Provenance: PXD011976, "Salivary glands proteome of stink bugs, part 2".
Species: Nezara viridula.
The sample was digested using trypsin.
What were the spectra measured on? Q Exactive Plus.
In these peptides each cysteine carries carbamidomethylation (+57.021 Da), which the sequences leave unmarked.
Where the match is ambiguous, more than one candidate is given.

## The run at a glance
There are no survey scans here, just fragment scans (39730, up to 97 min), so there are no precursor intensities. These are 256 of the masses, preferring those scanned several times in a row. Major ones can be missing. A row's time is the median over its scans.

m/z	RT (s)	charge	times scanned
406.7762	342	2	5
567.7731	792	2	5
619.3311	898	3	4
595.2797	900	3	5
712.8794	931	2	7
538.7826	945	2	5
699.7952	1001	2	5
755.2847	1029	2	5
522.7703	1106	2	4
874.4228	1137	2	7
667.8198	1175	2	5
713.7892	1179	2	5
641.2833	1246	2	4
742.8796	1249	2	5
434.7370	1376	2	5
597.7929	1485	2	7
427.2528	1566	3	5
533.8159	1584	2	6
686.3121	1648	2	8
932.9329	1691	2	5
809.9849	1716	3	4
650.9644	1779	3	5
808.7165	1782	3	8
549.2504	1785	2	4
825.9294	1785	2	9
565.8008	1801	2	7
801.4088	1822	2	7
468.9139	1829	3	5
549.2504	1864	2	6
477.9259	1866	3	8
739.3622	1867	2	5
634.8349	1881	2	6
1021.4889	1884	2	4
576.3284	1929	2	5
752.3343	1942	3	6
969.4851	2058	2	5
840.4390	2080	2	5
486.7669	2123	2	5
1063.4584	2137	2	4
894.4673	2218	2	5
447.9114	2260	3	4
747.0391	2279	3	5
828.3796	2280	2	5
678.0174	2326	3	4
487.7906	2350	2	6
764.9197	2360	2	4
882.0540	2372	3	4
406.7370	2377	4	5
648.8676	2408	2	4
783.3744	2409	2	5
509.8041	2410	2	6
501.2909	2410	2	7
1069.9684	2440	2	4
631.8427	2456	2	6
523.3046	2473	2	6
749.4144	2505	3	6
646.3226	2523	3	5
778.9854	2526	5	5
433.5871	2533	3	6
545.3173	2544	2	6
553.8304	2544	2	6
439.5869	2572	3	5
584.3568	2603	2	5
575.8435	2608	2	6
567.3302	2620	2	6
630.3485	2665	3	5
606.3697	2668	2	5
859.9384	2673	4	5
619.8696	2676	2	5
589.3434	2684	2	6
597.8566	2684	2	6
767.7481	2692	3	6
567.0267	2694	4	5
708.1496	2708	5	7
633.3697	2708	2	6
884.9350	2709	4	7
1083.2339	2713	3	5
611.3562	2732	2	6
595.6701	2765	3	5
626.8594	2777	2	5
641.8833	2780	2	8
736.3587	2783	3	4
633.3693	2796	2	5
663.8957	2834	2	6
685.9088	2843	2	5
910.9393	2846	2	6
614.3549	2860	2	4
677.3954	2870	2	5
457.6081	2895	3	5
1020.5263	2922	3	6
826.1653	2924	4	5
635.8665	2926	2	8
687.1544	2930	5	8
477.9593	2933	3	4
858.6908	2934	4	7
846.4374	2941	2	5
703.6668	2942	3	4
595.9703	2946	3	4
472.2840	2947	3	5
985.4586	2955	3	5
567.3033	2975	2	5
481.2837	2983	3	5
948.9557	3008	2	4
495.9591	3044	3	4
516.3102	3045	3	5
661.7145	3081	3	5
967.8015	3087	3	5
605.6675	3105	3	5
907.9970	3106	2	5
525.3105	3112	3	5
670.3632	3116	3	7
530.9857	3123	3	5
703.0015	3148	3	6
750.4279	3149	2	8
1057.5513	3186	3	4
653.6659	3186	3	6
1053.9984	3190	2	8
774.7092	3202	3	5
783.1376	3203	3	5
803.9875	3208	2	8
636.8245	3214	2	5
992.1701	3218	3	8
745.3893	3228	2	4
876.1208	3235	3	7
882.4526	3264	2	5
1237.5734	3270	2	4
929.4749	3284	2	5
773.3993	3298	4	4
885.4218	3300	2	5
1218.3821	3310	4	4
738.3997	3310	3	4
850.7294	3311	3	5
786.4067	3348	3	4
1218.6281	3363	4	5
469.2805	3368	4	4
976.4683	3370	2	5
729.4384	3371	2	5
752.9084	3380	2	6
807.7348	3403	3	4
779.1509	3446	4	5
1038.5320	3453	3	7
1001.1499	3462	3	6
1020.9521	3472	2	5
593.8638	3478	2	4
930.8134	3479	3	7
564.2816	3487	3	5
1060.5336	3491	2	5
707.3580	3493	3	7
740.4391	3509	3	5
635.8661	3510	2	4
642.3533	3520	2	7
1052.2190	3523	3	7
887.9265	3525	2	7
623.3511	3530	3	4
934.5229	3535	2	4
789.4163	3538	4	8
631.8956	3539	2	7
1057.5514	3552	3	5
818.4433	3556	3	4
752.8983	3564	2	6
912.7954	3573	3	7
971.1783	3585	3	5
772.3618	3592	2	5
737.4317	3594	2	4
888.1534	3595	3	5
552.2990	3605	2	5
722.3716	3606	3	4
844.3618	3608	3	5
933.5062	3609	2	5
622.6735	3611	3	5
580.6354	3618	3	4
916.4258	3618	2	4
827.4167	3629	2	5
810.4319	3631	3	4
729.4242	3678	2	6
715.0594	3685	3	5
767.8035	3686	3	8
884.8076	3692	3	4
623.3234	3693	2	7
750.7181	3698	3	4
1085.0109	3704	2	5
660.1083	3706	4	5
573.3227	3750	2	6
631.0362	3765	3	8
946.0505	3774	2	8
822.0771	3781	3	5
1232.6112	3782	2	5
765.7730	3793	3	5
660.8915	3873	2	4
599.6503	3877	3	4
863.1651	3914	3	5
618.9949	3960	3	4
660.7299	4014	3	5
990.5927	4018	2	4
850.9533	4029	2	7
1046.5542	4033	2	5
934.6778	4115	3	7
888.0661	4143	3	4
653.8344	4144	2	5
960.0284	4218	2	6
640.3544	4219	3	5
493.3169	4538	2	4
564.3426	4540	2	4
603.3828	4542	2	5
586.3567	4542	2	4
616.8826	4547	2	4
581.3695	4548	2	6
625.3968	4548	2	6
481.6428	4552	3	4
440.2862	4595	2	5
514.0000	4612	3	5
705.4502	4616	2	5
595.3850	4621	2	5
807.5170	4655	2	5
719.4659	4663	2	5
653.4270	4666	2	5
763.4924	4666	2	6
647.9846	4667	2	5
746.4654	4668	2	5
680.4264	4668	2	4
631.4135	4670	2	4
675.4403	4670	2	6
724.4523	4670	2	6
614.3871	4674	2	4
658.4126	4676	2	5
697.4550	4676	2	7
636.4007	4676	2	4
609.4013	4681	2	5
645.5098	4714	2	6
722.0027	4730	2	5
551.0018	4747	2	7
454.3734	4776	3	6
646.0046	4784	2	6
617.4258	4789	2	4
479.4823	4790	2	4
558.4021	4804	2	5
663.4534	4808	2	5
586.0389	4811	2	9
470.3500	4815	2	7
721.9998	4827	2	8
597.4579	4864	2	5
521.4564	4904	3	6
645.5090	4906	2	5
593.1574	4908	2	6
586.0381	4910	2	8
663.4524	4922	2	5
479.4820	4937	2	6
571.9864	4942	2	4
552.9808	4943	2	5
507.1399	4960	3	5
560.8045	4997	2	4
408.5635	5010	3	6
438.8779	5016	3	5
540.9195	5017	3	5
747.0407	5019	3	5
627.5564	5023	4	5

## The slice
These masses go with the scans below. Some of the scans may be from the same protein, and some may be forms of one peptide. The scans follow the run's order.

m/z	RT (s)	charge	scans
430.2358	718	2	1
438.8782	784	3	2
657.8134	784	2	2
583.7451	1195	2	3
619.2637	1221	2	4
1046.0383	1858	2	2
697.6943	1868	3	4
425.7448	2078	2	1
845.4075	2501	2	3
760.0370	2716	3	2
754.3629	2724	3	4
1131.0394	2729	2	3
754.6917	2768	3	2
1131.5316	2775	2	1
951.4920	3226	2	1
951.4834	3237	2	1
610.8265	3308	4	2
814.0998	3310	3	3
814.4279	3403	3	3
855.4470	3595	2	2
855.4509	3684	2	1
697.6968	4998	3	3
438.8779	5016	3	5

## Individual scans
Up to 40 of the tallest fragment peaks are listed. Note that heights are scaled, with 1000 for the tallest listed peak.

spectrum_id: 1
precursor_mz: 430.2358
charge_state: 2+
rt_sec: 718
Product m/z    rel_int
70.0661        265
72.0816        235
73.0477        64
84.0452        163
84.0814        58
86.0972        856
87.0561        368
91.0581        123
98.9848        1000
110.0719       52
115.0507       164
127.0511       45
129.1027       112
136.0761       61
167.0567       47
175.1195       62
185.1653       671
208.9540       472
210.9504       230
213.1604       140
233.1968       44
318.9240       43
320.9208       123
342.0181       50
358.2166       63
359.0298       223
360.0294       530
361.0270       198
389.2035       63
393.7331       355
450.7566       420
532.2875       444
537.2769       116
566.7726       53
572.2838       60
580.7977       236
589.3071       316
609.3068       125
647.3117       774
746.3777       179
Peak annotations:
mz,ion
175.1195,y1
647.3117,y6
746.3777,y7
213.1604,b2
572.2838,y5-H2O
185.1653,a2
72.0816,immonium V
84.0452,immonium E-H2O
86.0972,immonium L/I
Candidate sequences:
1. IVGGQETR	0.50

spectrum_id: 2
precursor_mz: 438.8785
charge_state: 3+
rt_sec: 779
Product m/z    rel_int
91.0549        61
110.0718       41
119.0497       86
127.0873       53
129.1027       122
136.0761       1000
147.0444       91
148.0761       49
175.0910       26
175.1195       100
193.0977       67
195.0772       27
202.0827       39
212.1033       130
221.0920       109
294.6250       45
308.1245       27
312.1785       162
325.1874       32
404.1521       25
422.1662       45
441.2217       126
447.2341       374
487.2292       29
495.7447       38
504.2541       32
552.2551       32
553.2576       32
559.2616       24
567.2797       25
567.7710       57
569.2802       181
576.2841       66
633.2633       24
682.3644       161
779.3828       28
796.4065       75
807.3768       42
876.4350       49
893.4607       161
Peak annotations:
mz,ion
175.1195,y1
312.1785,y2
441.2217,y3
569.2802,y4
682.3644,y5
796.4065,y6
893.4607,y7
447.2341,y7++
504.2541,y8++
576.2841,y10++
221.0920,b2
308.1245,b3
422.1662,b4
633.2633,b6
552.2551,y4-NH3
779.3828,y6-NH3
876.4350,y7-NH3
495.7447,y8-NH3++
567.2797,y10-H2O++
567.7710,y10-NH3++
193.0977,a2
202.0827,SN internal
212.1033,NP internal
325.1874,PNL internal
110.0718,immonium H
136.0761,immonium Y
Candidate sequences:
1. YGSNPNLQEHR	0.99

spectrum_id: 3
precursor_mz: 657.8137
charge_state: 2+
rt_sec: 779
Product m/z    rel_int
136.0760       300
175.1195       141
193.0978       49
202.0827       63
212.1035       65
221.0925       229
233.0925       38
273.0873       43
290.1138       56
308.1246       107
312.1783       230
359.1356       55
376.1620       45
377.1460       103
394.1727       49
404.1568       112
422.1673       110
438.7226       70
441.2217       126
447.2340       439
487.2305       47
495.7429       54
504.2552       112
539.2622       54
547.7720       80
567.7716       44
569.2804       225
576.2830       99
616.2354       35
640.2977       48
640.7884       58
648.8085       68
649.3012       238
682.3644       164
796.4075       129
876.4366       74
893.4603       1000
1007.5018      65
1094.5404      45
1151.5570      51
The same neutral mass as scan 2, at another charge and at about the same time. Recurring here: that scan's y3, y4, y5, y6, y7, y7++, y8++ and y10++.
Peak annotations:
mz,ion
175.1195,y1
312.1783,y2
441.2217,y3
569.2804,y4
682.3644,y5
796.4075,y6
893.4603,y7
447.2340,y7++
1007.5018,y8
504.2552,y8++
1094.5404,y9
547.7720,y9++
1151.5570,y10
576.2830,y10++
221.0925,b2
308.1246,b3
422.1673,b4
876.4366,y7-NH3
438.7226,y7-NH3++
495.7429,y8-NH3++
539.2622,y9-NH3++
567.7716,y10-NH3++
290.1138,b3-H2O
404.1568,b4-H2O
616.2354,b6-NH3
193.0978,a2
394.1727,a4
648.8085,precursor-H2O++
649.3012,precursor-NH3++
202.0827,SN internal
212.1035,NP internal
136.0760,immonium Y
Candidate sequences:
1. YGSNPNLQEHR	0.99

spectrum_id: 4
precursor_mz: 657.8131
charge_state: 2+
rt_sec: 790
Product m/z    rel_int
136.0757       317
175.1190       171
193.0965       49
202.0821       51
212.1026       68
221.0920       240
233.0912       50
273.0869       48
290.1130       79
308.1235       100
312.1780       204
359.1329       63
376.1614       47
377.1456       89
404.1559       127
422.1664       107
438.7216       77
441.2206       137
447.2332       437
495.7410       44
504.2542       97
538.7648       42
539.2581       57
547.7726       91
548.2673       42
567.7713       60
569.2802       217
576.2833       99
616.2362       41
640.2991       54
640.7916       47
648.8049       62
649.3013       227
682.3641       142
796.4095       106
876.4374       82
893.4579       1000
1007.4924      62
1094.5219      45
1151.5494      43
The same precursor as scan 3 and at about the same time. The peaks in common include scan 3's y7, y7++, y8, y8++, y9, y9++, y10 and y10++.
Peak annotations:
mz,ion
175.1190,y1
312.1780,y2
441.2206,y3
569.2802,y4
682.3641,y5
796.4095,y6
893.4579,y7
447.2332,y7++
1007.4924,y8
504.2542,y8++
1094.5219,y9
547.7726,y9++
1151.5494,y10
576.2833,y10++
221.0920,b2
308.1235,b3
422.1664,b4
876.4374,y7-NH3
438.7216,y7-NH3++
495.7410,y8-NH3++
538.7648,y9-H2O++
539.2581,y9-NH3++
567.7713,y10-NH3++
290.1130,b3-H2O
404.1559,b4-H2O
616.2362,b6-NH3
193.0965,a2
648.8049,precursor-H2O++
649.3013,precursor-NH3++
202.0821,SN internal
212.1026,NP internal
136.0757,immonium Y
Candidate sequences:
1. YGSNPNLQEHR	0.99

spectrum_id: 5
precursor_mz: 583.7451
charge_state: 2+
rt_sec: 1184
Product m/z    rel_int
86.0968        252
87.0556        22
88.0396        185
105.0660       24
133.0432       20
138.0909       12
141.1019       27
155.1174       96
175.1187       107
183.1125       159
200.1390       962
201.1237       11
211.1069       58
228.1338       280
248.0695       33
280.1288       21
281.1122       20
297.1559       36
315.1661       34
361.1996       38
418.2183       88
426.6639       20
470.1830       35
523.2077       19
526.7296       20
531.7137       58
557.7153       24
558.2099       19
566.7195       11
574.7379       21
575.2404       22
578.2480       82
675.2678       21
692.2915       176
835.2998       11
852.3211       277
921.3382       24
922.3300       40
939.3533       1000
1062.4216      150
Peak annotations:
mz,ion
175.1187,y1
361.1996,y2
418.2183,y3
578.2480,y4
692.2915,y5
852.3211,y6
426.6639,y6++
939.3533,y7
470.1830,y7++
228.1338,b2
315.1661,b3
281.1122,y4-NH3++
675.2678,y5-NH3
835.2998,y6-NH3
921.3382,y7-H2O
922.3300,y7-NH3
211.1069,b2-NH3
297.1559,b3-H2O
87.0556,a1
200.1390,a2
574.7379,precursor-H2O++
183.1125,LS-H2O internal
201.1237,LS internal
248.0695,SC internal
86.0968,immonium L/I
133.0432,immonium C(cam)
575.2404,precursor-H2O++ isotope
Candidate sequences:
1. NLSCNCGWR	0.99

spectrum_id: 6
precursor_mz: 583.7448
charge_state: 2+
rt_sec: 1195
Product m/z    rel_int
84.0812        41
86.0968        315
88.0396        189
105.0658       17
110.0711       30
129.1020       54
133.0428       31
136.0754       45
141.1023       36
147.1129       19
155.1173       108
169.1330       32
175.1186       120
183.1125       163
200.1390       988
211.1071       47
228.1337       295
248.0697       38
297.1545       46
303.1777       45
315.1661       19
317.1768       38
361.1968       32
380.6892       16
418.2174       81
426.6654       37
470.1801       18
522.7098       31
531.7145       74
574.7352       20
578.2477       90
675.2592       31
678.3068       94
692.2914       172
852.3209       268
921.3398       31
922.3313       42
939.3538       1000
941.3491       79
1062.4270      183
Same precursor as scan 5 and at about the same time. Shared peaks include scan 5's y2, y3, y4, y5, y6, y6++, y7 and y7++.
Peak annotations:
mz,ion
175.1186,y1
361.1968,y2
418.2174,y3
578.2477,y4
692.2914,y5
852.3209,y6
426.6654,y6++
939.3538,y7
470.1801,y7++
228.1337,b2
315.1661,b3
675.2592,y5-NH3
921.3398,y7-H2O
922.3313,y7-NH3
211.1071,b2-NH3
297.1545,b3-H2O
200.1390,a2
574.7352,precursor-H2O++
248.0697,SC internal
86.0968,immonium L/I
133.0428,immonium C(cam)
Candidate sequences:
1. NLSCNCGWR	0.99

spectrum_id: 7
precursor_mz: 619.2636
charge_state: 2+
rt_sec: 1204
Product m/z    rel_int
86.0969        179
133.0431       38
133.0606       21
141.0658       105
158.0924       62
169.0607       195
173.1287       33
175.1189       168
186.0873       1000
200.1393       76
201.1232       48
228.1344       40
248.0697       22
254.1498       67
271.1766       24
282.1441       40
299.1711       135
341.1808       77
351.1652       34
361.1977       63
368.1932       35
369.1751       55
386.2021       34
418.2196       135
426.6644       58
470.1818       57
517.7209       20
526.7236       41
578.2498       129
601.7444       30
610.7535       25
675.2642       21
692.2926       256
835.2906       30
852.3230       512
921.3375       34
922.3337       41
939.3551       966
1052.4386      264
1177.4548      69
Against scan 5, this peptide measures about 71.04 Da heavier. Recurring here: scan 5's y2, y3, y4, y5, y6, y6++, y7 and y7++. Moved by the same mass: that scan's b2 to 299.1711 (b3 here), b3 to 386.2021 (b4 here).
Peak annotations:
mz,ion
175.1189,y1
361.1977,y2
418.2196,y3
578.2498,y4
692.2926,y5
852.3230,y6
426.6644,y6++
939.3551,y7
470.1818,y7++
1052.4386,y8
526.7236,y8++
186.0873,b2
299.1711,b3
386.2021,b4
675.2642,y5-NH3
835.2906,y6-NH3
921.3375,y7-H2O
922.3337,y7-NH3
517.7209,y8-H2O++
169.0607,b2-NH3
282.1441,b3-NH3
368.1932,b4-H2O
369.1751,b4-NH3
158.0924,a2
271.1766,a3
610.7535,precursor-NH3++
173.1287,LS-CO internal
200.1393,NL-CO internal
201.1232,LS internal
228.1344,NL internal
248.0697,SC internal
86.0969,immonium L/I
133.0431,immonium C(cam)
Candidate sequences:
1. ANLSCNCGWR	0.99

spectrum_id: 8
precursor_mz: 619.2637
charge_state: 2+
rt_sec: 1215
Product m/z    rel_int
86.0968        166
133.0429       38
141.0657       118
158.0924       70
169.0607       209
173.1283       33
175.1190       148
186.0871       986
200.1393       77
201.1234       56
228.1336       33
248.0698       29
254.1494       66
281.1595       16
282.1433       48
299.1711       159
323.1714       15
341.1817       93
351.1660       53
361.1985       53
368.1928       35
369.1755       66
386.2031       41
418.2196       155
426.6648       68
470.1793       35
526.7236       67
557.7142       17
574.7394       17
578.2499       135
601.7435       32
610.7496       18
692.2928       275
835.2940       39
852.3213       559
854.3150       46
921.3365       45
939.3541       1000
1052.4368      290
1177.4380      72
The same precursor as scan 7 and at about the same time. Recurring here: that scan's y4, y5, y6, y6++, y7, y7++, y8 and y8++.
Peak annotations:
mz,ion
175.1190,y1
361.1985,y2
418.2196,y3
578.2499,y4
692.2928,y5
852.3213,y6
426.6648,y6++
939.3541,y7
470.1793,y7++
1052.4368,y8
526.7236,y8++
186.0871,b2
299.1711,b3
386.2031,b4
835.2940,y6-NH3
921.3365,y7-H2O
574.7394,y9-H2O++
169.0607,b2-NH3
281.1595,b3-H2O
282.1433,b3-NH3
368.1928,b4-H2O
369.1755,b4-NH3
158.0924,a2
610.7496,precursor-NH3++
173.1283,LS-CO internal
200.1393,NL-CO internal
201.1234,LS internal
228.1336,NL internal
248.0698,SC internal
86.0968,immonium L/I
133.0429,immonium C(cam)
Candidate sequences:
1. ANLSCNCGWR	0.99

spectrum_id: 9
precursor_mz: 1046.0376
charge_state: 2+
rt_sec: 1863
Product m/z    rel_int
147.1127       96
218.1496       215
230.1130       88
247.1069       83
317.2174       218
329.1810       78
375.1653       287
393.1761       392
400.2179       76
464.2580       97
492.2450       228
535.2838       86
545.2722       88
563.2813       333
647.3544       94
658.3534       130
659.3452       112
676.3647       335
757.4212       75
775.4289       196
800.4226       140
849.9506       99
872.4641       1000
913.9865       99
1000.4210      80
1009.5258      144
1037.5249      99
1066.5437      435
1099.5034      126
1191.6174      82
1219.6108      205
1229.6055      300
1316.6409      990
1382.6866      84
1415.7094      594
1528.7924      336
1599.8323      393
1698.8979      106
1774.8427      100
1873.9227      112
Peak annotations:
mz,ion
147.1127,y1
218.1496,y2
317.2174,y3
647.3544,y6
872.4641,y8
1009.5258,y9
1066.5437,y10
1229.6055,y11
1415.7094,y13
1528.7924,y14
1599.8323,y15
800.4226,y15++
1698.8979,y16
849.9506,y16++
913.9865,y17++
393.1761,b3
492.2450,b4
563.2813,b5
676.3647,b6
775.4289,b7
1219.6108,b11
1774.8427,b16
1873.9227,b17
247.1069,b2-H2O
375.1653,b3-H2O
545.2722,b5-H2O
658.3534,b6-H2O
659.3452,b6-NH3
757.4212,b7-H2O
535.2838,a5
1191.6174,a11
1037.5249,precursor-NH3++
230.1130,TQ internal
329.1810,TQV internal
400.2179,TQVA internal
Candidate sequences:
1. YTQVALVSYGHPQCGIVAK	0.99

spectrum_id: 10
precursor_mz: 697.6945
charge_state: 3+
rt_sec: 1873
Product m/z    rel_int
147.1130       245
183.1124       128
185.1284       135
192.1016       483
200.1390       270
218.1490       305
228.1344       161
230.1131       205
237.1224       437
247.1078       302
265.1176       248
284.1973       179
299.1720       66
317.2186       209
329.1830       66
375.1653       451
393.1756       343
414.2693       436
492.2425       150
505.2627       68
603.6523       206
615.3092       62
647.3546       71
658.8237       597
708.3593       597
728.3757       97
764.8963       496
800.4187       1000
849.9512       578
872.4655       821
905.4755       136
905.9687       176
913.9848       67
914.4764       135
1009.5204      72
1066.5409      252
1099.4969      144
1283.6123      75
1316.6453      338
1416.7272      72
Same neutral mass as scan 9, at another charge and at about the same time. Shared peaks include that scan's y3, y6, y8, y9, y10, y15++, y16++ and y17++.
Peak annotations:
mz,ion
147.1130,y1
218.1490,y2
317.2186,y3
647.3546,y6
872.4655,y8
1009.5204,y9
505.2627,y9++
1066.5409,y10
615.3092,y11++
708.3593,y13++
764.8963,y14++
800.4187,y15++
849.9512,y16++
913.9848,y17++
265.1176,b2
393.1756,b3
492.2425,b4
1316.6453,b12
658.8237,b12++
200.1390,y2-H2O
905.4755,y17-NH3++
247.1078,b2-H2O
375.1653,b3-H2O
237.1224,a2
185.1284,AL internal
228.1344,QV internal
230.1131,TQ internal
284.1973,VAL internal
299.1720,QVA internal
329.1830,TQV internal
Candidate sequences:
1. YTQVALVSYGHPQCGIVAK	0.99

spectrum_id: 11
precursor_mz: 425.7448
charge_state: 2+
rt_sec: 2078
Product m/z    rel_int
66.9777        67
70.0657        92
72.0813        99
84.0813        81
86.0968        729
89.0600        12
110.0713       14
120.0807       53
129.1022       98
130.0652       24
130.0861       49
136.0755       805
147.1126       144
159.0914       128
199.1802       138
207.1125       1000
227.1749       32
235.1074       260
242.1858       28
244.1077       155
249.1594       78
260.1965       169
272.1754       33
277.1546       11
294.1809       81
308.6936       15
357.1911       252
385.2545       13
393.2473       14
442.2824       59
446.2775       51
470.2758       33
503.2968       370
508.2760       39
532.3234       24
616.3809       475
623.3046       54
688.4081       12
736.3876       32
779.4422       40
Peak annotations:
mz,ion
147.1126,y1
260.1965,y2
446.2775,y3
503.2968,y4
616.3809,y5
308.6936,y5++
779.4422,y6
235.1074,b2
129.1022,y1-H2O
130.0861,y1-NH3
242.1858,y2-H2O
207.1125,a2
244.1077,GW internal
249.1594,YI-CO internal
277.1546,YI internal
357.1911,IGW internal
470.2758,IGWI internal
84.0813,immonium K-NH3
86.0968,immonium L/I
136.0755,immonium Y
159.0914,immonium W
Candidate sequences:
1. AYIGWIK	0.99

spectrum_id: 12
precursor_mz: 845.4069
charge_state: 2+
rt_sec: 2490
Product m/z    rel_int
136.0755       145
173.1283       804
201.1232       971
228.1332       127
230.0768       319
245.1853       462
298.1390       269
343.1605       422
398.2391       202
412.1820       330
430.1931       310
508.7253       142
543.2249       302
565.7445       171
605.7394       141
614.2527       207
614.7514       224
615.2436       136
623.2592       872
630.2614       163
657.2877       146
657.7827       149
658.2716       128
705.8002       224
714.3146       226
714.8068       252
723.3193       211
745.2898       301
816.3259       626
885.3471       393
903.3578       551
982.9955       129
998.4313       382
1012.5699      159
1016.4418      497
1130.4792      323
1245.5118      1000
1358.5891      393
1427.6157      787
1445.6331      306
Peak annotations:
mz,ion
245.1853,y2
543.2249,b5
630.2614,b6
745.2898,b7
816.3259,b8
903.3578,b9
1016.4418,b10
508.7253,b10++
1130.4792,b11
565.7445,b11++
1245.5118,b12
623.2592,b12++
1358.5891,b13
1445.6331,b14
723.3193,b14++
885.3471,b9-H2O
998.4313,b10-H2O
614.2527,b12-H2O++
614.7514,b12-NH3++
1427.6157,b14-H2O
714.3146,b14-H2O++
714.8068,b14-NH3++
173.1283,SL-CO internal
201.1232,SL internal
228.1332,LN internal
230.0768,ND internal
343.1605,LND internal
430.1931,SLND internal
136.0755,immonium Y
Candidate sequences:
1. GYNHASDASLNDISIL	0.99

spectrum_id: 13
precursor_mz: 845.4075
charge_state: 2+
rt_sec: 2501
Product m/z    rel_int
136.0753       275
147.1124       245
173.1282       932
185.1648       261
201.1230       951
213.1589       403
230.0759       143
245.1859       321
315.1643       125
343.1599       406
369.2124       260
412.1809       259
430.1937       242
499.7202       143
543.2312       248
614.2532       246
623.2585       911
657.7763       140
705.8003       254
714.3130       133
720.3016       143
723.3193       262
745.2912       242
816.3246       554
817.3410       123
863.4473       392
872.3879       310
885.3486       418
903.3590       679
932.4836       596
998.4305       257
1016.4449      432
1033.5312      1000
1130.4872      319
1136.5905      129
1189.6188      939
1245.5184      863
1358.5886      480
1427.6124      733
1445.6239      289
The same precursor as scan 12 and at about the same time. Recurring here: that scan's b10, b11, b12, b12++, b13, b14, b14++ and y2.
Peak annotations:
mz,ion
245.1859,y2
543.2312,b5
745.2912,b7
816.3246,b8
903.3590,b9
1016.4449,b10
1130.4872,b11
1245.5184,b12
623.2585,b12++
1358.5886,b13
1445.6239,b14
723.3193,b14++
885.3486,b9-H2O
998.4305,b10-H2O
499.7202,b10-H2O++
614.2532,b12-H2O++
1427.6124,b14-H2O
714.3130,b14-H2O++
173.1282,SL-CO internal
201.1230,SL internal
230.0759,ND internal
315.1643,SLN internal
343.1599,LND internal
430.1937,SLND internal
136.0753,immonium Y
Candidate sequences:
1. GYNHASDASLNDISIL	0.99

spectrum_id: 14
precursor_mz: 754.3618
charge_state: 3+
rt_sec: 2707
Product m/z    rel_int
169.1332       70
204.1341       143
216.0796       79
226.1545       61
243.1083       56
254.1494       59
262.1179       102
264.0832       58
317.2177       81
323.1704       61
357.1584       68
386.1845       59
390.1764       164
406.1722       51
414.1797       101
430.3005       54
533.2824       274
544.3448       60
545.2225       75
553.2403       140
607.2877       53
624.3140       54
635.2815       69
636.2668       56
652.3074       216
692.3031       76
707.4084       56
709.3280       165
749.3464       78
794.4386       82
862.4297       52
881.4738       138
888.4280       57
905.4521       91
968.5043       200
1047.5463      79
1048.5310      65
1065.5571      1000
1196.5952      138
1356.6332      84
Peak annotations:
mz,ion
204.1341,y2
317.2177,y3
430.3005,y4
544.3448,y5
707.4084,y6
794.4386,y7
881.4738,y8
968.5043,y9
1065.5571,y10
533.2824,y10++
1196.5952,y11
1356.6332,y12
262.1179,b2
390.1764,b3
553.2403,b4
652.3074,b5
709.3280,b6
905.4521,b8
1047.5463,y10-H2O
1048.5310,y10-NH3
635.2815,b5-NH3
692.3031,b6-NH3
888.4280,b8-NH3
624.3140,a5
243.1083,NQ internal
254.1494,VGP internal
357.1584,PVC internal
406.1722,NQY internal
414.1797,GPVC internal
Candidate sequences:
1. FNQYVGPVCMPSSSYNLLGK	0.99

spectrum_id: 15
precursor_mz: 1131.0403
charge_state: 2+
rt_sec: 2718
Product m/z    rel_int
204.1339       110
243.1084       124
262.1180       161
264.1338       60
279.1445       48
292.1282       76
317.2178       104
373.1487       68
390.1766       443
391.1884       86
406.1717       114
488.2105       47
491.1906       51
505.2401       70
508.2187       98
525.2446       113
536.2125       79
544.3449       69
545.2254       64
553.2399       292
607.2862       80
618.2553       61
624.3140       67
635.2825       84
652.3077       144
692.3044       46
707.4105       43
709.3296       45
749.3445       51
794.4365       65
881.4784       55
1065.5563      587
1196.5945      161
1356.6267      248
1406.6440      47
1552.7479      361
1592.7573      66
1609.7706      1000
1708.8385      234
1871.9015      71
Same neutral mass as scan 14, at another charge and at about the same time. Shared peaks include that scan's y3, y5, y6, y7, y8, y10, y11 and y12.
Peak annotations:
mz,ion
204.1339,y2
317.2178,y3
544.3449,y5
707.4105,y6
794.4365,y7
881.4784,y8
1065.5563,y10
1196.5945,y11
1356.6267,y12
1552.7479,y14
1609.7706,y15
1708.8385,y16
1871.9015,y17
262.1180,b2
390.1766,b3
553.2399,b4
652.3077,b5
709.3296,b6
373.1487,b3-NH3
536.2125,b4-NH3
635.2825,b5-NH3
692.3044,b6-NH3
525.2446,a4
624.3140,a5
243.1084,NQ internal
264.1338,QY-CO internal
292.1282,QY internal
406.1717,NQY internal
505.2401,NQYV internal
Candidate sequences:
1. FNQYVGPVCMPSSSYNLLGK	0.99

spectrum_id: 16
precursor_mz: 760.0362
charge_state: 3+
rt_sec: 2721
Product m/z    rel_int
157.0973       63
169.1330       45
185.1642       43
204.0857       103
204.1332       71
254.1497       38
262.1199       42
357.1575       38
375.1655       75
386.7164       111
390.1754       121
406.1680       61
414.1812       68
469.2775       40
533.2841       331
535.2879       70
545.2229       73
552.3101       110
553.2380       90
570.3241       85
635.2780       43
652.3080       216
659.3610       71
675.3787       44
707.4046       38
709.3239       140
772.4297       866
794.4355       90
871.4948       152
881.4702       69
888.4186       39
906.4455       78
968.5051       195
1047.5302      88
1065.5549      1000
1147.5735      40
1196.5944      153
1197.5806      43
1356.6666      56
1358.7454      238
Peak annotations:
mz,ion
204.1332,y2
707.4046,y6
794.4355,y7
881.4702,y8
968.5051,y9
1065.5549,y10
533.2841,y10++
262.1199,b2
390.1754,b3
553.2380,b4
652.3080,b5
709.3239,b6
1047.5302,y10-H2O
635.2780,b5-NH3
888.4186,b8-NH3
157.0973,VG internal
254.1497,VGP internal
357.1575,PVC internal
406.1680,NQY internal
414.1812,GPVC internal
Candidate sequences:
1. FNQYVGPVCM[Oxidation]PSSSYNLLGK via the M+1 peak	0.80
2. FNQYVGP[Oxidation]VCMPSSSYNLLGK via the M+1 peak	0.10

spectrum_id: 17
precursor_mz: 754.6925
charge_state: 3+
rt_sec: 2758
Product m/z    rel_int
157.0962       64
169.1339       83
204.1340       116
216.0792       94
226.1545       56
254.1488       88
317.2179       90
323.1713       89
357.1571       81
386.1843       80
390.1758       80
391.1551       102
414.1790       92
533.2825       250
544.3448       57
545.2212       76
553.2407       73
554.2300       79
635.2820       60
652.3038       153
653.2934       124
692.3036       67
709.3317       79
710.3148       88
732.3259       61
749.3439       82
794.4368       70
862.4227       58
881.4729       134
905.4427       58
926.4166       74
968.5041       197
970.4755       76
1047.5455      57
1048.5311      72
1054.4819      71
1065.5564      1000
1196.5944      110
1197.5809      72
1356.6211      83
Compared with scan 15, this peptide measures about 0.99 Da heavier. Recurring here: that scan's y2, y3, y5, y7, y8, y10, y11 and y12. Moved by the same mass: that scan's b4 to 554.2300, b5 to 653.2934, b6 to 710.3148.
Peak annotations:
mz,ion
204.1340,y2
317.2179,y3
544.3448,y5
794.4368,y7
881.4729,y8
968.5041,y9
1065.5564,y10
533.2825,y10++
1196.5944,y11
1356.6211,y12
554.2300,b4
653.2934,b5
710.3148,b6
1047.5455,y10-H2O
1048.5311,y10-NH3
635.2820,b5-H2O
692.3036,b6-H2O
157.0962,VG internal
254.1488,VGP internal
357.1571,PVC internal
414.1790,GPVC internal
Candidate sequences:
1. FN[Deamidated]QYVGPVCMPSSSYNLLGK	0.95

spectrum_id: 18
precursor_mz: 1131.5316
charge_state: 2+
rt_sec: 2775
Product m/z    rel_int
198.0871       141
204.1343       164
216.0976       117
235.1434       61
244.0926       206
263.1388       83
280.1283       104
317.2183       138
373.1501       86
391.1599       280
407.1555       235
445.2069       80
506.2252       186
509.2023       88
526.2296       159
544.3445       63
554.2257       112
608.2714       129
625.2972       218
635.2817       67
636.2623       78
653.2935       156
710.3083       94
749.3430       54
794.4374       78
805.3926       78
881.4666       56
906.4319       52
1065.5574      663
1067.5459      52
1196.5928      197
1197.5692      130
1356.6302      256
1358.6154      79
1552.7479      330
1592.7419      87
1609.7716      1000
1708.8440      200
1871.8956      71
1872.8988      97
The same neutral mass as scan 17, in a different charge state and at about the same time. The peaks in common include that scan's y2, y3, y5, y7, y8, y10, y11 and y12.
Peak annotations:
mz,ion
204.1343,y2
317.2183,y3
544.3445,y5
794.4374,y7
881.4666,y8
1065.5574,y10
1196.5928,y11
1356.6302,y12
1552.7479,y14
1609.7716,y15
805.3926,y15++
1708.8440,y16
1871.8956,y17
391.1599,b3
554.2257,b4
653.2935,b5
710.3083,b6
906.4319,b8
1592.7419,y15-NH3
373.1501,b3-H2O
635.2817,b5-H2O
636.2623,b5-NH3
526.2296,a4
625.2972,a5
216.0976,N[Deamidated]Q-CO internal
235.1434,YV-CO internal
244.0926,N[Deamidated]Q internal
263.1388,YV internal
407.1555,N[Deamidated]QY internal
506.2252,N[Deamidated]QYV internal
1872.8988,y17 isotope
Candidate sequences:
1. FN[Deamidated]QYVGPVCMPSSSYNLLGK	0.98

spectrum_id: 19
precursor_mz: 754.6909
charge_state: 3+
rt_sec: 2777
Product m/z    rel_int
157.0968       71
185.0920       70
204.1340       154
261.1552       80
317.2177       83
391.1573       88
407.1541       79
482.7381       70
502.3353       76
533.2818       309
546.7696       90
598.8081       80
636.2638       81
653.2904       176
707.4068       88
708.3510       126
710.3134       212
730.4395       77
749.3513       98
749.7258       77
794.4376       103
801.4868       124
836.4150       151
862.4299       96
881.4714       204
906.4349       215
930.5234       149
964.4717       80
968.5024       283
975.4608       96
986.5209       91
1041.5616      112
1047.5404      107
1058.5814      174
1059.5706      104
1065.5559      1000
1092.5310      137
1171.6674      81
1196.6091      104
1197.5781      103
The same neutral mass as scan 18, at another charge and at about the same time. The peaks in common include scan 18's b5, b6, b8, y2, y3, y7, y8 and y10.
Peak annotations:
mz,ion
204.1340,y2
317.2177,y3
707.4068,y6
794.4376,y7
881.4714,y8
968.5024,y9
1065.5559,y10
533.2818,y10++
391.1573,b3
653.2904,b5
710.3134,b6
906.4349,b8
1047.5404,y10-H2O
636.2638,b5-NH3
157.0968,VG internal
185.0920,PS internal
407.1541,N[Deamidated]QY internal
Candidate sequences:
1. FN[Deamidated]QYVGPVCMPSSSYNLLGK	0.95

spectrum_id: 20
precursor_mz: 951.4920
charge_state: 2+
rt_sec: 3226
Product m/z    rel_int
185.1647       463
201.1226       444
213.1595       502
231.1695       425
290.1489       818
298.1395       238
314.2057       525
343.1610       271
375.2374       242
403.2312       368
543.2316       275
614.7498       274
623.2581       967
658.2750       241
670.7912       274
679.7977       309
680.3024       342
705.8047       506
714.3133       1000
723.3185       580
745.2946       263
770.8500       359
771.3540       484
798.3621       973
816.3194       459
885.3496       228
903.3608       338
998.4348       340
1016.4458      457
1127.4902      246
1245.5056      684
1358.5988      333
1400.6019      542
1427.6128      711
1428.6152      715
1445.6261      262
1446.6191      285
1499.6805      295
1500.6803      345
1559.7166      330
Relative to scan 13, this peptide measures about 212.17 Da heavier. Shared peaks include scan 13's b8, b9, b10, b12, b12++, b13, b14 and b14++.
Peak annotations:
mz,ion
231.1695,y2
543.2316,b5
745.2946,b7
816.3194,b8
903.3608,b9
1016.4458,b10
1245.5056,b12
623.2581,b12++
1358.5988,b13
679.7977,b13++
1445.6261,b14
723.3185,b14++
213.1595,y2-H2O
885.3496,b9-H2O
998.4348,b10-H2O
614.7498,b12-NH3++
670.7912,b13-H2O++
1427.6128,b14-H2O
1428.6152,b14-NH3
714.3133,b14-H2O++
770.8500,b15-H2O++
771.3540,b15-NH3++
201.1226,SL internal
314.2057,ISI internal
343.1610,LND internal
680.3024,b13++ isotope
1446.6191,b14 isotope
Candidate sequences:
1. GYNHASDASLNDISILVL	0.90

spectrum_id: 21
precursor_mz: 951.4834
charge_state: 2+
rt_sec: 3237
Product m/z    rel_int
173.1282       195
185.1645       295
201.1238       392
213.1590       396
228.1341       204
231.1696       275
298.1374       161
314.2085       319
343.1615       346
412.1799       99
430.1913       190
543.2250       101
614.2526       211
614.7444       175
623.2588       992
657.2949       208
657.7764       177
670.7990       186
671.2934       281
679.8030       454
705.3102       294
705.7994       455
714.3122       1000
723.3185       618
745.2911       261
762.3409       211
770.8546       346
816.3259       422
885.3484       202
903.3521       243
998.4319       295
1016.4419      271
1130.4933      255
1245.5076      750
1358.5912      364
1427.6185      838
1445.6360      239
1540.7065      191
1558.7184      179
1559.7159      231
Same precursor as scan 20 and at about the same time. Recurring here: scan 20's b10, b12, b12++, b13, b13++, b14, b14++ and y2.
Peak annotations:
mz,ion
231.1696,y2
543.2250,b5
745.2911,b7
816.3259,b8
903.3521,b9
1016.4419,b10
1130.4933,b11
1245.5076,b12
623.2588,b12++
1358.5912,b13
679.8030,b13++
1445.6360,b14
723.3185,b14++
1558.7184,b15
213.1590,y2-H2O
885.3484,b9-H2O
998.4319,b10-H2O
614.2526,b12-H2O++
614.7444,b12-NH3++
670.7990,b13-H2O++
671.2934,b13-NH3++
1427.6185,b14-H2O
714.3122,b14-H2O++
1540.7065,b15-H2O
770.8546,b15-H2O++
173.1282,SL-CO internal
201.1238,SL internal
228.1341,LN internal
314.2085,ISI internal
343.1615,LND internal
430.1913,SLND internal
1559.7159,b15 isotope
Candidate sequences:
1. GYNHASDASLNDISILVL	0.99

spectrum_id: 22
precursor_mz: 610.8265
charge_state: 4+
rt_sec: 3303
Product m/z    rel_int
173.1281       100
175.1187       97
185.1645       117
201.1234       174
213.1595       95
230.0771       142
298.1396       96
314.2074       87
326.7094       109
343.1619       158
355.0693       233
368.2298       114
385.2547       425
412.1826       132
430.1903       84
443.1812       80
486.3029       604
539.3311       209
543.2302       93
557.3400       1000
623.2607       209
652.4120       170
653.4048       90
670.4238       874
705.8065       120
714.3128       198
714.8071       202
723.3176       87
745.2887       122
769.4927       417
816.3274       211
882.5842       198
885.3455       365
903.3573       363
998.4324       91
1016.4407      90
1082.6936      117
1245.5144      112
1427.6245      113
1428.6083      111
Compared with scan 20, this peptide measures about 538.31 Da heavier. Shared peaks include scan 20's b5, b7, b8, b9, b10, b12, b12++ and b14++. Moved by the same mass: that scan's y2 to 769.4927 (y7 here).
Peak annotations:
mz,ion
175.1187,y1
385.2547,y3
486.3029,y4
557.3400,y5
670.4238,y6
769.4927,y7
882.5842,y8
1082.6936,y10
543.2302,b5
745.2887,b7
816.3274,b8
903.3573,b9
1016.4407,b10
1245.5144,b12
623.2607,b12++
723.3176,b14++
368.2298,y3-NH3
539.3311,y5-H2O
652.4120,y6-H2O
326.7094,y6-H2O++
885.3455,b9-H2O
443.1812,b9-H2O++
998.4324,b10-H2O
1427.6245,b14-H2O
1428.6083,b14-NH3
714.3128,b14-H2O++
714.8071,b14-NH3++
173.1281,SL-CO internal
185.1645,LV-CO internal
201.1234,SL internal
213.1595,LV internal
230.0771,ND internal
314.2074,ISI internal
343.1619,LND internal
430.1903,SLND internal
Candidate sequences:
1. GYNHASDASLNDISILVLATPIR	0.99

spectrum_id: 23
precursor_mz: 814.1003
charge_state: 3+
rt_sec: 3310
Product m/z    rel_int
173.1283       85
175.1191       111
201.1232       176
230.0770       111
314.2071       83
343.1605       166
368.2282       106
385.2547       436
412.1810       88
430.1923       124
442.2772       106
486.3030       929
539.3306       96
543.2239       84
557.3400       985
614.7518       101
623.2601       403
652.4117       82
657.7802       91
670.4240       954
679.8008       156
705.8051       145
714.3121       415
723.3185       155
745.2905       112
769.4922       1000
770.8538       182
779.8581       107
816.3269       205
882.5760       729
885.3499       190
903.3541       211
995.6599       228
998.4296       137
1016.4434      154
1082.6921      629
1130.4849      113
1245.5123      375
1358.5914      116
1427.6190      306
The same neutral mass as scan 22, in a different charge state and at about the same time. Shared peaks include scan 22's y1, y3, y4, y5, y6, y7, y8 and y10.
Peak annotations:
mz,ion
175.1191,y1
385.2547,y3
486.3030,y4
557.3400,y5
670.4240,y6
769.4922,y7
882.5760,y8
995.6599,y9
1082.6921,y10
745.2905,b7
816.3269,b8
903.3541,b9
1016.4434,b10
1130.4849,b11
1245.5123,b12
623.2601,b12++
1358.5914,b13
679.8008,b13++
723.3185,b14++
779.8581,b15++
368.2282,y3-NH3
539.3306,y5-H2O
652.4117,y6-H2O
885.3499,b9-H2O
998.4296,b10-H2O
614.7518,b12-NH3++
1427.6190,b14-H2O
714.3121,b14-H2O++
770.8538,b15-H2O++
173.1283,SL-CO internal
201.1232,SL internal
230.0770,ND internal
314.2071,ISI internal
343.1605,LND internal
430.1923,SLND internal
Candidate sequences:
1. GYNHASDASLNDISILVLATPIR	0.99

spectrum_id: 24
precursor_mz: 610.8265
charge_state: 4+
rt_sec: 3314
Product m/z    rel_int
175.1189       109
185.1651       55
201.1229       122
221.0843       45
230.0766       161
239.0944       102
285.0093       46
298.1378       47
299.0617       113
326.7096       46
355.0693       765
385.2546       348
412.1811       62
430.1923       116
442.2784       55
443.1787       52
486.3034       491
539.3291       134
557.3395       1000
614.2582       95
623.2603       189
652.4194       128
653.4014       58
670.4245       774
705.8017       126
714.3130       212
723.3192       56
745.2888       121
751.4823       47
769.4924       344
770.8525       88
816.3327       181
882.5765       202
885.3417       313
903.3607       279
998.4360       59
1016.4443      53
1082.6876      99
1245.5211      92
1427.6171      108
Same precursor as scan 22 and at about the same time. Shared peaks include that scan's y1, y3, y4, y5, y6, y7, y8 and y10.
Peak annotations:
mz,ion
175.1189,y1
385.2546,y3
486.3034,y4
557.3395,y5
670.4245,y6
769.4924,y7
882.5765,y8
1082.6876,y10
745.2888,b7
816.3327,b8
903.3607,b9
1016.4443,b10
1245.5211,b12
623.2603,b12++
723.3192,b14++
539.3291,y5-H2O
652.4194,y6-H2O
653.4014,y6-NH3
326.7096,y6-H2O++
751.4823,y7-H2O
885.3417,b9-H2O
443.1787,b9-H2O++
998.4360,b10-H2O
614.2582,b12-H2O++
1427.6171,b14-H2O
714.3130,b14-H2O++
770.8525,b15-H2O++
201.1229,SL internal
230.0766,ND internal
430.1923,SLND internal
Candidate sequences:
1. GYNHASDASLNDISILVLATPIR	0.99

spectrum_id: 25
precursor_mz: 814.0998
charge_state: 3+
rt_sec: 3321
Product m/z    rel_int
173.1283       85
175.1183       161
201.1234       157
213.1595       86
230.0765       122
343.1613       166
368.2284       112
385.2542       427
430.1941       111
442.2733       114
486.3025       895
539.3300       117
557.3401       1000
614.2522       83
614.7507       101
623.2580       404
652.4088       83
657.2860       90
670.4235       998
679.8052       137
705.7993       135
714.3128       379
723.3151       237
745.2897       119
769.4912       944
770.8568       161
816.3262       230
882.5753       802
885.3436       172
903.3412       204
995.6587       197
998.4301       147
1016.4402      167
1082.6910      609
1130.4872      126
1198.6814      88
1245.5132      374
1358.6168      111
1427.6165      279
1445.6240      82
Same neutral mass as scan 22, in a different charge state and at about the same time. Recurring here: scan 22's y1, y3, y4, y5, y6, y7, y8 and y10.
Peak annotations:
mz,ion
175.1183,y1
385.2542,y3
486.3025,y4
557.3401,y5
670.4235,y6
769.4912,y7
882.5753,y8
995.6587,y9
1082.6910,y10
745.2897,b7
816.3262,b8
1016.4402,b10
1130.4872,b11
1245.5132,b12
623.2580,b12++
679.8052,b13++
1445.6240,b14
723.3151,b14++
368.2284,y3-NH3
539.3300,y5-H2O
652.4088,y6-H2O
885.3436,b9-H2O
998.4301,b10-H2O
614.2522,b12-H2O++
614.7507,b12-NH3++
1427.6165,b14-H2O
714.3128,b14-H2O++
770.8568,b15-H2O++
173.1283,SL-CO internal
201.1234,SL internal
213.1595,LV internal
230.0765,ND internal
343.1613,LND internal
430.1941,SLND internal
Candidate sequences:
1. GYNHASDASLNDISILVLATPIR	0.99

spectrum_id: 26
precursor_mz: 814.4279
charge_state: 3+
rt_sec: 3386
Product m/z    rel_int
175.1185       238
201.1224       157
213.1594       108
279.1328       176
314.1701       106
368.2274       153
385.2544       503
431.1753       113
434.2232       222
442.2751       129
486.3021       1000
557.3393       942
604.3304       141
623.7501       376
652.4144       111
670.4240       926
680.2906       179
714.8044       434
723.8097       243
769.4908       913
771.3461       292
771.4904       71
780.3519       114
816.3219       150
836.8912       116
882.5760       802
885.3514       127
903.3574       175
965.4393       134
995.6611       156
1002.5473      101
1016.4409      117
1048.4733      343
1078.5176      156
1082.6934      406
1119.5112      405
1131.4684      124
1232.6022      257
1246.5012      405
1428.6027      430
Relative to scan 23, the neutral mass is about 0.98 Da heavier. Shared peaks include scan 23's y3, y4, y5, y6, y7, y8, y9 and y10. Moved by the same mass, divided by the ion's charge: that scan's b11 to 1131.4684, b12 to 1246.5012, b12++ to 623.7501, b13++ to 680.2906, b14++ to 723.8097.
Peak annotations:
mz,ion
175.1185,y1
385.2544,y3
486.3021,y4
557.3393,y5
670.4240,y6
769.4908,y7
882.5760,y8
995.6611,y9
1082.6934,y10
816.3219,b8
903.3574,b9
1016.4409,b10
1131.4684,b11
1246.5012,b12
623.7501,b12++
680.2906,b13++
723.8097,b14++
780.3519,b15++
836.8912,b16++
368.2274,y3-NH3
652.4144,y6-H2O
885.3514,b9-H2O
1428.6027,b14-H2O
714.8044,b14-H2O++
771.3461,b15-H2O++
201.1224,SL internal
213.1594,LV internal
431.1753,SLN[Deamidated]D internal
Candidate sequences:
1. GYNHASDASLN[Deamidated]DISILVLATPIR	0.99

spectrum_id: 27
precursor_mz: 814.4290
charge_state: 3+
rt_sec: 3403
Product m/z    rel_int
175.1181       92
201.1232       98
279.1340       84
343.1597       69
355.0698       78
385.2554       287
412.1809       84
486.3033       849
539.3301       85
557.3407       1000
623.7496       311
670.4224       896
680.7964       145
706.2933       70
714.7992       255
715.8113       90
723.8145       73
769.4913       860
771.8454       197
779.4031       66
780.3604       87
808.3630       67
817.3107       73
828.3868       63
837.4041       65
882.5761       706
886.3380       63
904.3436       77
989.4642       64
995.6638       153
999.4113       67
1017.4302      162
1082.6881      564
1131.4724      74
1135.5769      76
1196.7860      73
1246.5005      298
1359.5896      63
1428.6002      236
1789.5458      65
The same precursor as scan 26 and at about the same time. A modification may sit on another residue here, which would move the fragments between the two sites. Recurring here: scan 26's y3, y4, y5, y6, y7, y8, y9 and y10.
Peak annotations:
mz,ion
175.1181,y1
385.2554,y3
486.3033,y4
557.3407,y5
670.4224,y6
769.4913,y7
882.5761,y8
995.6638,y9
1082.6881,y10
817.3107,b8
904.3436,b9
1017.4302,b10
1131.4724,b11
1246.5005,b12
623.7496,b12++
1359.5896,b13
723.8145,b14++
780.3604,b15++
539.3301,y5-H2O
886.3380,b9-H2O
999.4113,b10-H2O
1428.6002,b14-H2O
714.7992,b14-H2O++
771.8454,b15-NH3++
828.3868,b16-NH3++
201.1232,SL internal
343.1597,LND internal
Candidate sequences:
1. GYN[Deamidated]HASDASLNDISILVLATPIR	0.85

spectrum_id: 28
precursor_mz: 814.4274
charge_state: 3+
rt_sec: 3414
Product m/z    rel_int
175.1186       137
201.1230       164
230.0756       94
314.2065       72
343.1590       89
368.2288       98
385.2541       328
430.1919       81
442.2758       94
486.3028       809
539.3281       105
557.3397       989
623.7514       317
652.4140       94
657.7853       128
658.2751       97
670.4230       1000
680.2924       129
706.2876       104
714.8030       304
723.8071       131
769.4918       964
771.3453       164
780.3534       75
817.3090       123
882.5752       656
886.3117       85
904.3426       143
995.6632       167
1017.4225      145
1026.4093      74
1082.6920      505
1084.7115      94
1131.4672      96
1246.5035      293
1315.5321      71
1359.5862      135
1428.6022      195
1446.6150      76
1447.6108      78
The same precursor as scan 26 and at about the same time. A modification may sit on another residue here, which would move the fragments between the two sites. Recurring here: scan 26's y3, y4, y5, y6, y7, y8, y9 and y10.
Peak annotations:
mz,ion
175.1186,y1
385.2541,y3
486.3028,y4
557.3397,y5
670.4230,y6
769.4918,y7
882.5752,y8
995.6632,y9
1082.6920,y10
817.3090,b8
904.3426,b9
1017.4225,b10
1131.4672,b11
1246.5035,b12
623.7514,b12++
1359.5862,b13
680.2924,b13++
1446.6150,b14
723.8071,b14++
780.3534,b15++
368.2288,y3-NH3
539.3281,y5-H2O
652.4140,y6-H2O
1428.6022,b14-H2O
714.8030,b14-H2O++
771.3453,b15-H2O++
201.1230,SL internal
230.0756,ND internal
314.2065,ISI internal
343.1590,LND internal
430.1919,SLND internal
1447.6108,b14 isotope
Candidate sequences:
1. GYN[Deamidated]HASDASLNDISILVLATPIR	0.85

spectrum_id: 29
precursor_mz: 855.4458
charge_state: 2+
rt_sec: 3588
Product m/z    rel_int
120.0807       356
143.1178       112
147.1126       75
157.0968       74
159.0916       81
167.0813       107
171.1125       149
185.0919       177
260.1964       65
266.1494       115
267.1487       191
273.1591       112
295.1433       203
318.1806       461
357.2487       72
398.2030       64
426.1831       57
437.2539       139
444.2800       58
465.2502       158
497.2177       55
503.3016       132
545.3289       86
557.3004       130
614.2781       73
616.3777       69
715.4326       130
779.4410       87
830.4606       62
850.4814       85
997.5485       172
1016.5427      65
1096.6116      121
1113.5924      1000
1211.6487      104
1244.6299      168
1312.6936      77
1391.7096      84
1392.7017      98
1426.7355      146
Relative to scan 11, the neutral mass is about 859.40 Da heavier. The peaks in common include that scan's y1, y2, y4, y5 and y6.
Peak annotations:
mz,ion
147.1126,y1
260.1964,y2
503.3016,y4
616.3777,y5
779.4410,y6
850.4814,y7
997.5485,y8
1096.6116,y9
1211.6487,y10
1312.6936,y11
1426.7355,y12
185.0919,b2
398.2030,b4
614.2781,b6
167.0813,b2-H2O
266.1494,b3-H2O
157.0968,a2
318.1806,VFA internal
120.0807,immonium F
159.0916,immonium W
Candidate sequences:
1. PSVNTDVFAYIGWIK	0.99

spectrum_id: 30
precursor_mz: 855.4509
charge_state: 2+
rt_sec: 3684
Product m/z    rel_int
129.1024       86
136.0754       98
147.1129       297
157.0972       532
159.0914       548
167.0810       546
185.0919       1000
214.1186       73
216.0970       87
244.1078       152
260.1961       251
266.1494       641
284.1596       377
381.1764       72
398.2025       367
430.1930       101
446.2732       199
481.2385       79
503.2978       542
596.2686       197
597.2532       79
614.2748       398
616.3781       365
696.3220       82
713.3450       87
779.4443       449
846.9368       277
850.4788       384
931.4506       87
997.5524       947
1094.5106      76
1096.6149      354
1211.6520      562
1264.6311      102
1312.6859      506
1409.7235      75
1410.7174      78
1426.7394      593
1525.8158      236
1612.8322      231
Same precursor as scan 29, but 2 min later. The peaks in common include that scan's y5, y6, y7, y8, y9, y10, y11 and y12.
Peak annotations:
mz,ion
147.1129,y1
260.1961,y2
446.2732,y3
503.2978,y4
616.3781,y5
779.4443,y6
850.4788,y7
997.5524,y8
1096.6149,y9
1211.6520,y10
1312.6859,y11
1426.7394,y12
1525.8158,y13
1612.8322,y14
185.0919,b2
284.1596,b3
398.2025,b4
614.2748,b6
713.3450,b7
931.4506,b9
1094.5106,b10
1264.6311,b12
129.1024,y1-H2O
1409.7235,y12-NH3
167.0810,b2-H2O
266.1494,b3-H2O
381.1764,b4-NH3
481.2385,b5-H2O
596.2686,b6-H2O
597.2532,b6-NH3
696.3220,b7-NH3
157.0972,a2
846.9368,precursor-NH3++
214.1186,VN internal
216.0970,NT internal
244.1078,GW internal
430.1930,VNTD internal
136.0754,immonium Y
159.0914,immonium W
1410.7174,y12-NH3 isotope
Candidate sequences:
1. PSVNTDVFAYIGWIK	0.99

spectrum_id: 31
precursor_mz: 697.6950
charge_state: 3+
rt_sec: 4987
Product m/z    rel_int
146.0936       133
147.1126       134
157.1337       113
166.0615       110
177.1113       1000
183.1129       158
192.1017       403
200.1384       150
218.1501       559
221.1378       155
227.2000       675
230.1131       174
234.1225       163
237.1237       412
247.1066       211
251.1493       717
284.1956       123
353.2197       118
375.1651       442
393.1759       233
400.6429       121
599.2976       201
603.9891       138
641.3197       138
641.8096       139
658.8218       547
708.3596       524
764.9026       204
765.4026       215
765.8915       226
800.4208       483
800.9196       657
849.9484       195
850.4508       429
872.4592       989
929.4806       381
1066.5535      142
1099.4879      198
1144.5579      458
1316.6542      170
Same precursor as scan 10, but 52 min later. Shared peaks include that scan's y1, y2, y8, y10, y13++, y14++, y15++ and y16++.
Peak annotations:
mz,ion
147.1126,y1
218.1501,y2
872.4592,y8
1066.5535,y10
658.8218,y12++
708.3596,y13++
764.9026,y14++
800.4208,y15++
849.9484,y16++
393.1759,b3
1316.6542,b12
200.1384,y2-H2O
247.1066,b2-H2O
375.1651,b3-H2O
237.1237,a2
230.1131,TQ internal
284.1956,VAL internal
765.4026,y14++ isotope
800.9196,y15++ isotope
Candidate sequences:
1. YTQVALVSYGHPQCGIVAK	0.99

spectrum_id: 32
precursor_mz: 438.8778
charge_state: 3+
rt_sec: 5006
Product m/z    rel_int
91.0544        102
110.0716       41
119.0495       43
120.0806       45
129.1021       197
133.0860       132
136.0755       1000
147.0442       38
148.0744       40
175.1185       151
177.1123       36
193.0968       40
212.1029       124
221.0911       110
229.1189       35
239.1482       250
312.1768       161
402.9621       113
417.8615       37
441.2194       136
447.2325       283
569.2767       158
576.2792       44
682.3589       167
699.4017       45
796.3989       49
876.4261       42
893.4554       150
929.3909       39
Same neutral mass as scan 4, at another charge, but 70 min later. Shared peaks include scan 4's y2, y3, y4, y5, y6, y7, y7++ and y10++.
Peak annotations:
mz,ion
175.1185,y1
312.1768,y2
441.2194,y3
569.2767,y4
682.3589,y5
796.3989,y6
893.4554,y7
447.2325,y7++
576.2792,y10++
221.0911,b2
876.4261,y7-NH3
193.0968,a2
212.1029,NP internal
110.0716,immonium H
136.0755,immonium Y
Candidate sequences:
1. YGSNPNLQEHR	0.99

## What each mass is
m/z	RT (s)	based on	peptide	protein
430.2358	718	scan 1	IVGGQETR (only a guess)	Peptidase S1 domain-containing protein (A0A9P0HFB8), if the peptide is right
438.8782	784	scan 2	YGSNPNLQEHR	Peptidase S1 domain-containing protein (A0A9P0HFB8)
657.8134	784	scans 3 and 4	YGSNPNLQEHR	Peptidase S1 domain-containing protein (A0A9P0HFB8)
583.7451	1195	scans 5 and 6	NLSCNCGWR	Peptidase S1 domain-containing protein (A0A9P0HFB8)
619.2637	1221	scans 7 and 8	ANLSCNCGWR	Peptidase S1 domain-containing protein (A0A9P0HFB8)
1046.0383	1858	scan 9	YTQVALVSYGHPQCGIVAK	Peptidase S1 domain-containing protein (A0A9P0HFB8)
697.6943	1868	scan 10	YTQVALVSYGHPQCGIVAK	Peptidase S1 domain-containing protein (A0A9P0HFB8)
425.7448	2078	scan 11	AYIGWIK	Peptidase S1 domain-containing protein (A0A9P0HFB8)
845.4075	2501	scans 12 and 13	GYNHASDASLNDISIL	Peptidase S1 domain-containing protein (A0A9P0HFB8)
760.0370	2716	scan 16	FNQYVGPVCM[Oxidation]PSSSYNLLGK via the M+1 peak (site uncertain)	Peptidase S1 domain-containing protein (A0A9P0HFB8)
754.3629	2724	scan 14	FNQYVGPVCMPSSSYNLLGK	Peptidase S1 domain-containing protein (A0A9P0HFB8)
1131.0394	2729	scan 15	FNQYVGPVCMPSSSYNLLGK	Peptidase S1 domain-containing protein (A0A9P0HFB8)
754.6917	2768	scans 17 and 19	FN[Deamidated]QYVGPVCMPSSSYNLLGK	Peptidase S1 domain-containing protein (A0A9P0HFB8)
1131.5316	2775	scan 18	FN[Deamidated]QYVGPVCMPSSSYNLLGK	Peptidase S1 domain-containing protein (A0A9P0HFB8)
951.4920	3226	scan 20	GYNHASDASLNDISILVL	Peptidase S1 domain-containing protein (A0A9P0HFB8)
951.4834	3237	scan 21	GYNHASDASLNDISILVL	Peptidase S1 domain-containing protein (A0A9P0HFB8)
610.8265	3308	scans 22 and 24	GYNHASDASLNDISILVLATPIR	Peptidase S1 domain-containing protein (A0A9P0HFB8)
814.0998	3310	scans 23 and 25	GYNHASDASLNDISILVLATPIR	Peptidase S1 domain-containing protein (A0A9P0HFB8)
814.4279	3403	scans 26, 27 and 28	GYNHASDASLN[Deamidated]DISILVLATPIR	Peptidase S1 domain-containing protein (A0A9P0HFB8)
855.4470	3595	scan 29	PSVNTDVFAYIGWIK	Peptidase S1 domain-containing protein (A0A9P0HFB8)
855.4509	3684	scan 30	PSVNTDVFAYIGWIK	Peptidase S1 domain-containing protein (A0A9P0HFB8)
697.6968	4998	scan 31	YTQVALVSYGHPQCGIVAK	Peptidase S1 domain-containing protein (A0A9P0HFB8)
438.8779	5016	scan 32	YGSNPNLQEHR	Peptidase S1 domain-containing protein (A0A9P0HFB8)

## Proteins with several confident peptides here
- Scans 2, 3, 4, 5, 6, 7, 8, 9, 10, 11, 12, 13, 14, 15, 16, 17, 18, 19, 20, 21, 22, 23, 24, 25, 26, 27, 28, 29, 30, 31 and 32: 10 peptides of Peptidase S1 domain-containing protein (NEZAVI_LOCUS10082, A0A9P0HFB8). These scans cover residues 250-283, 306-315, 376-386 and 395-437 of its 560 residues. Scan 1 may belong here too.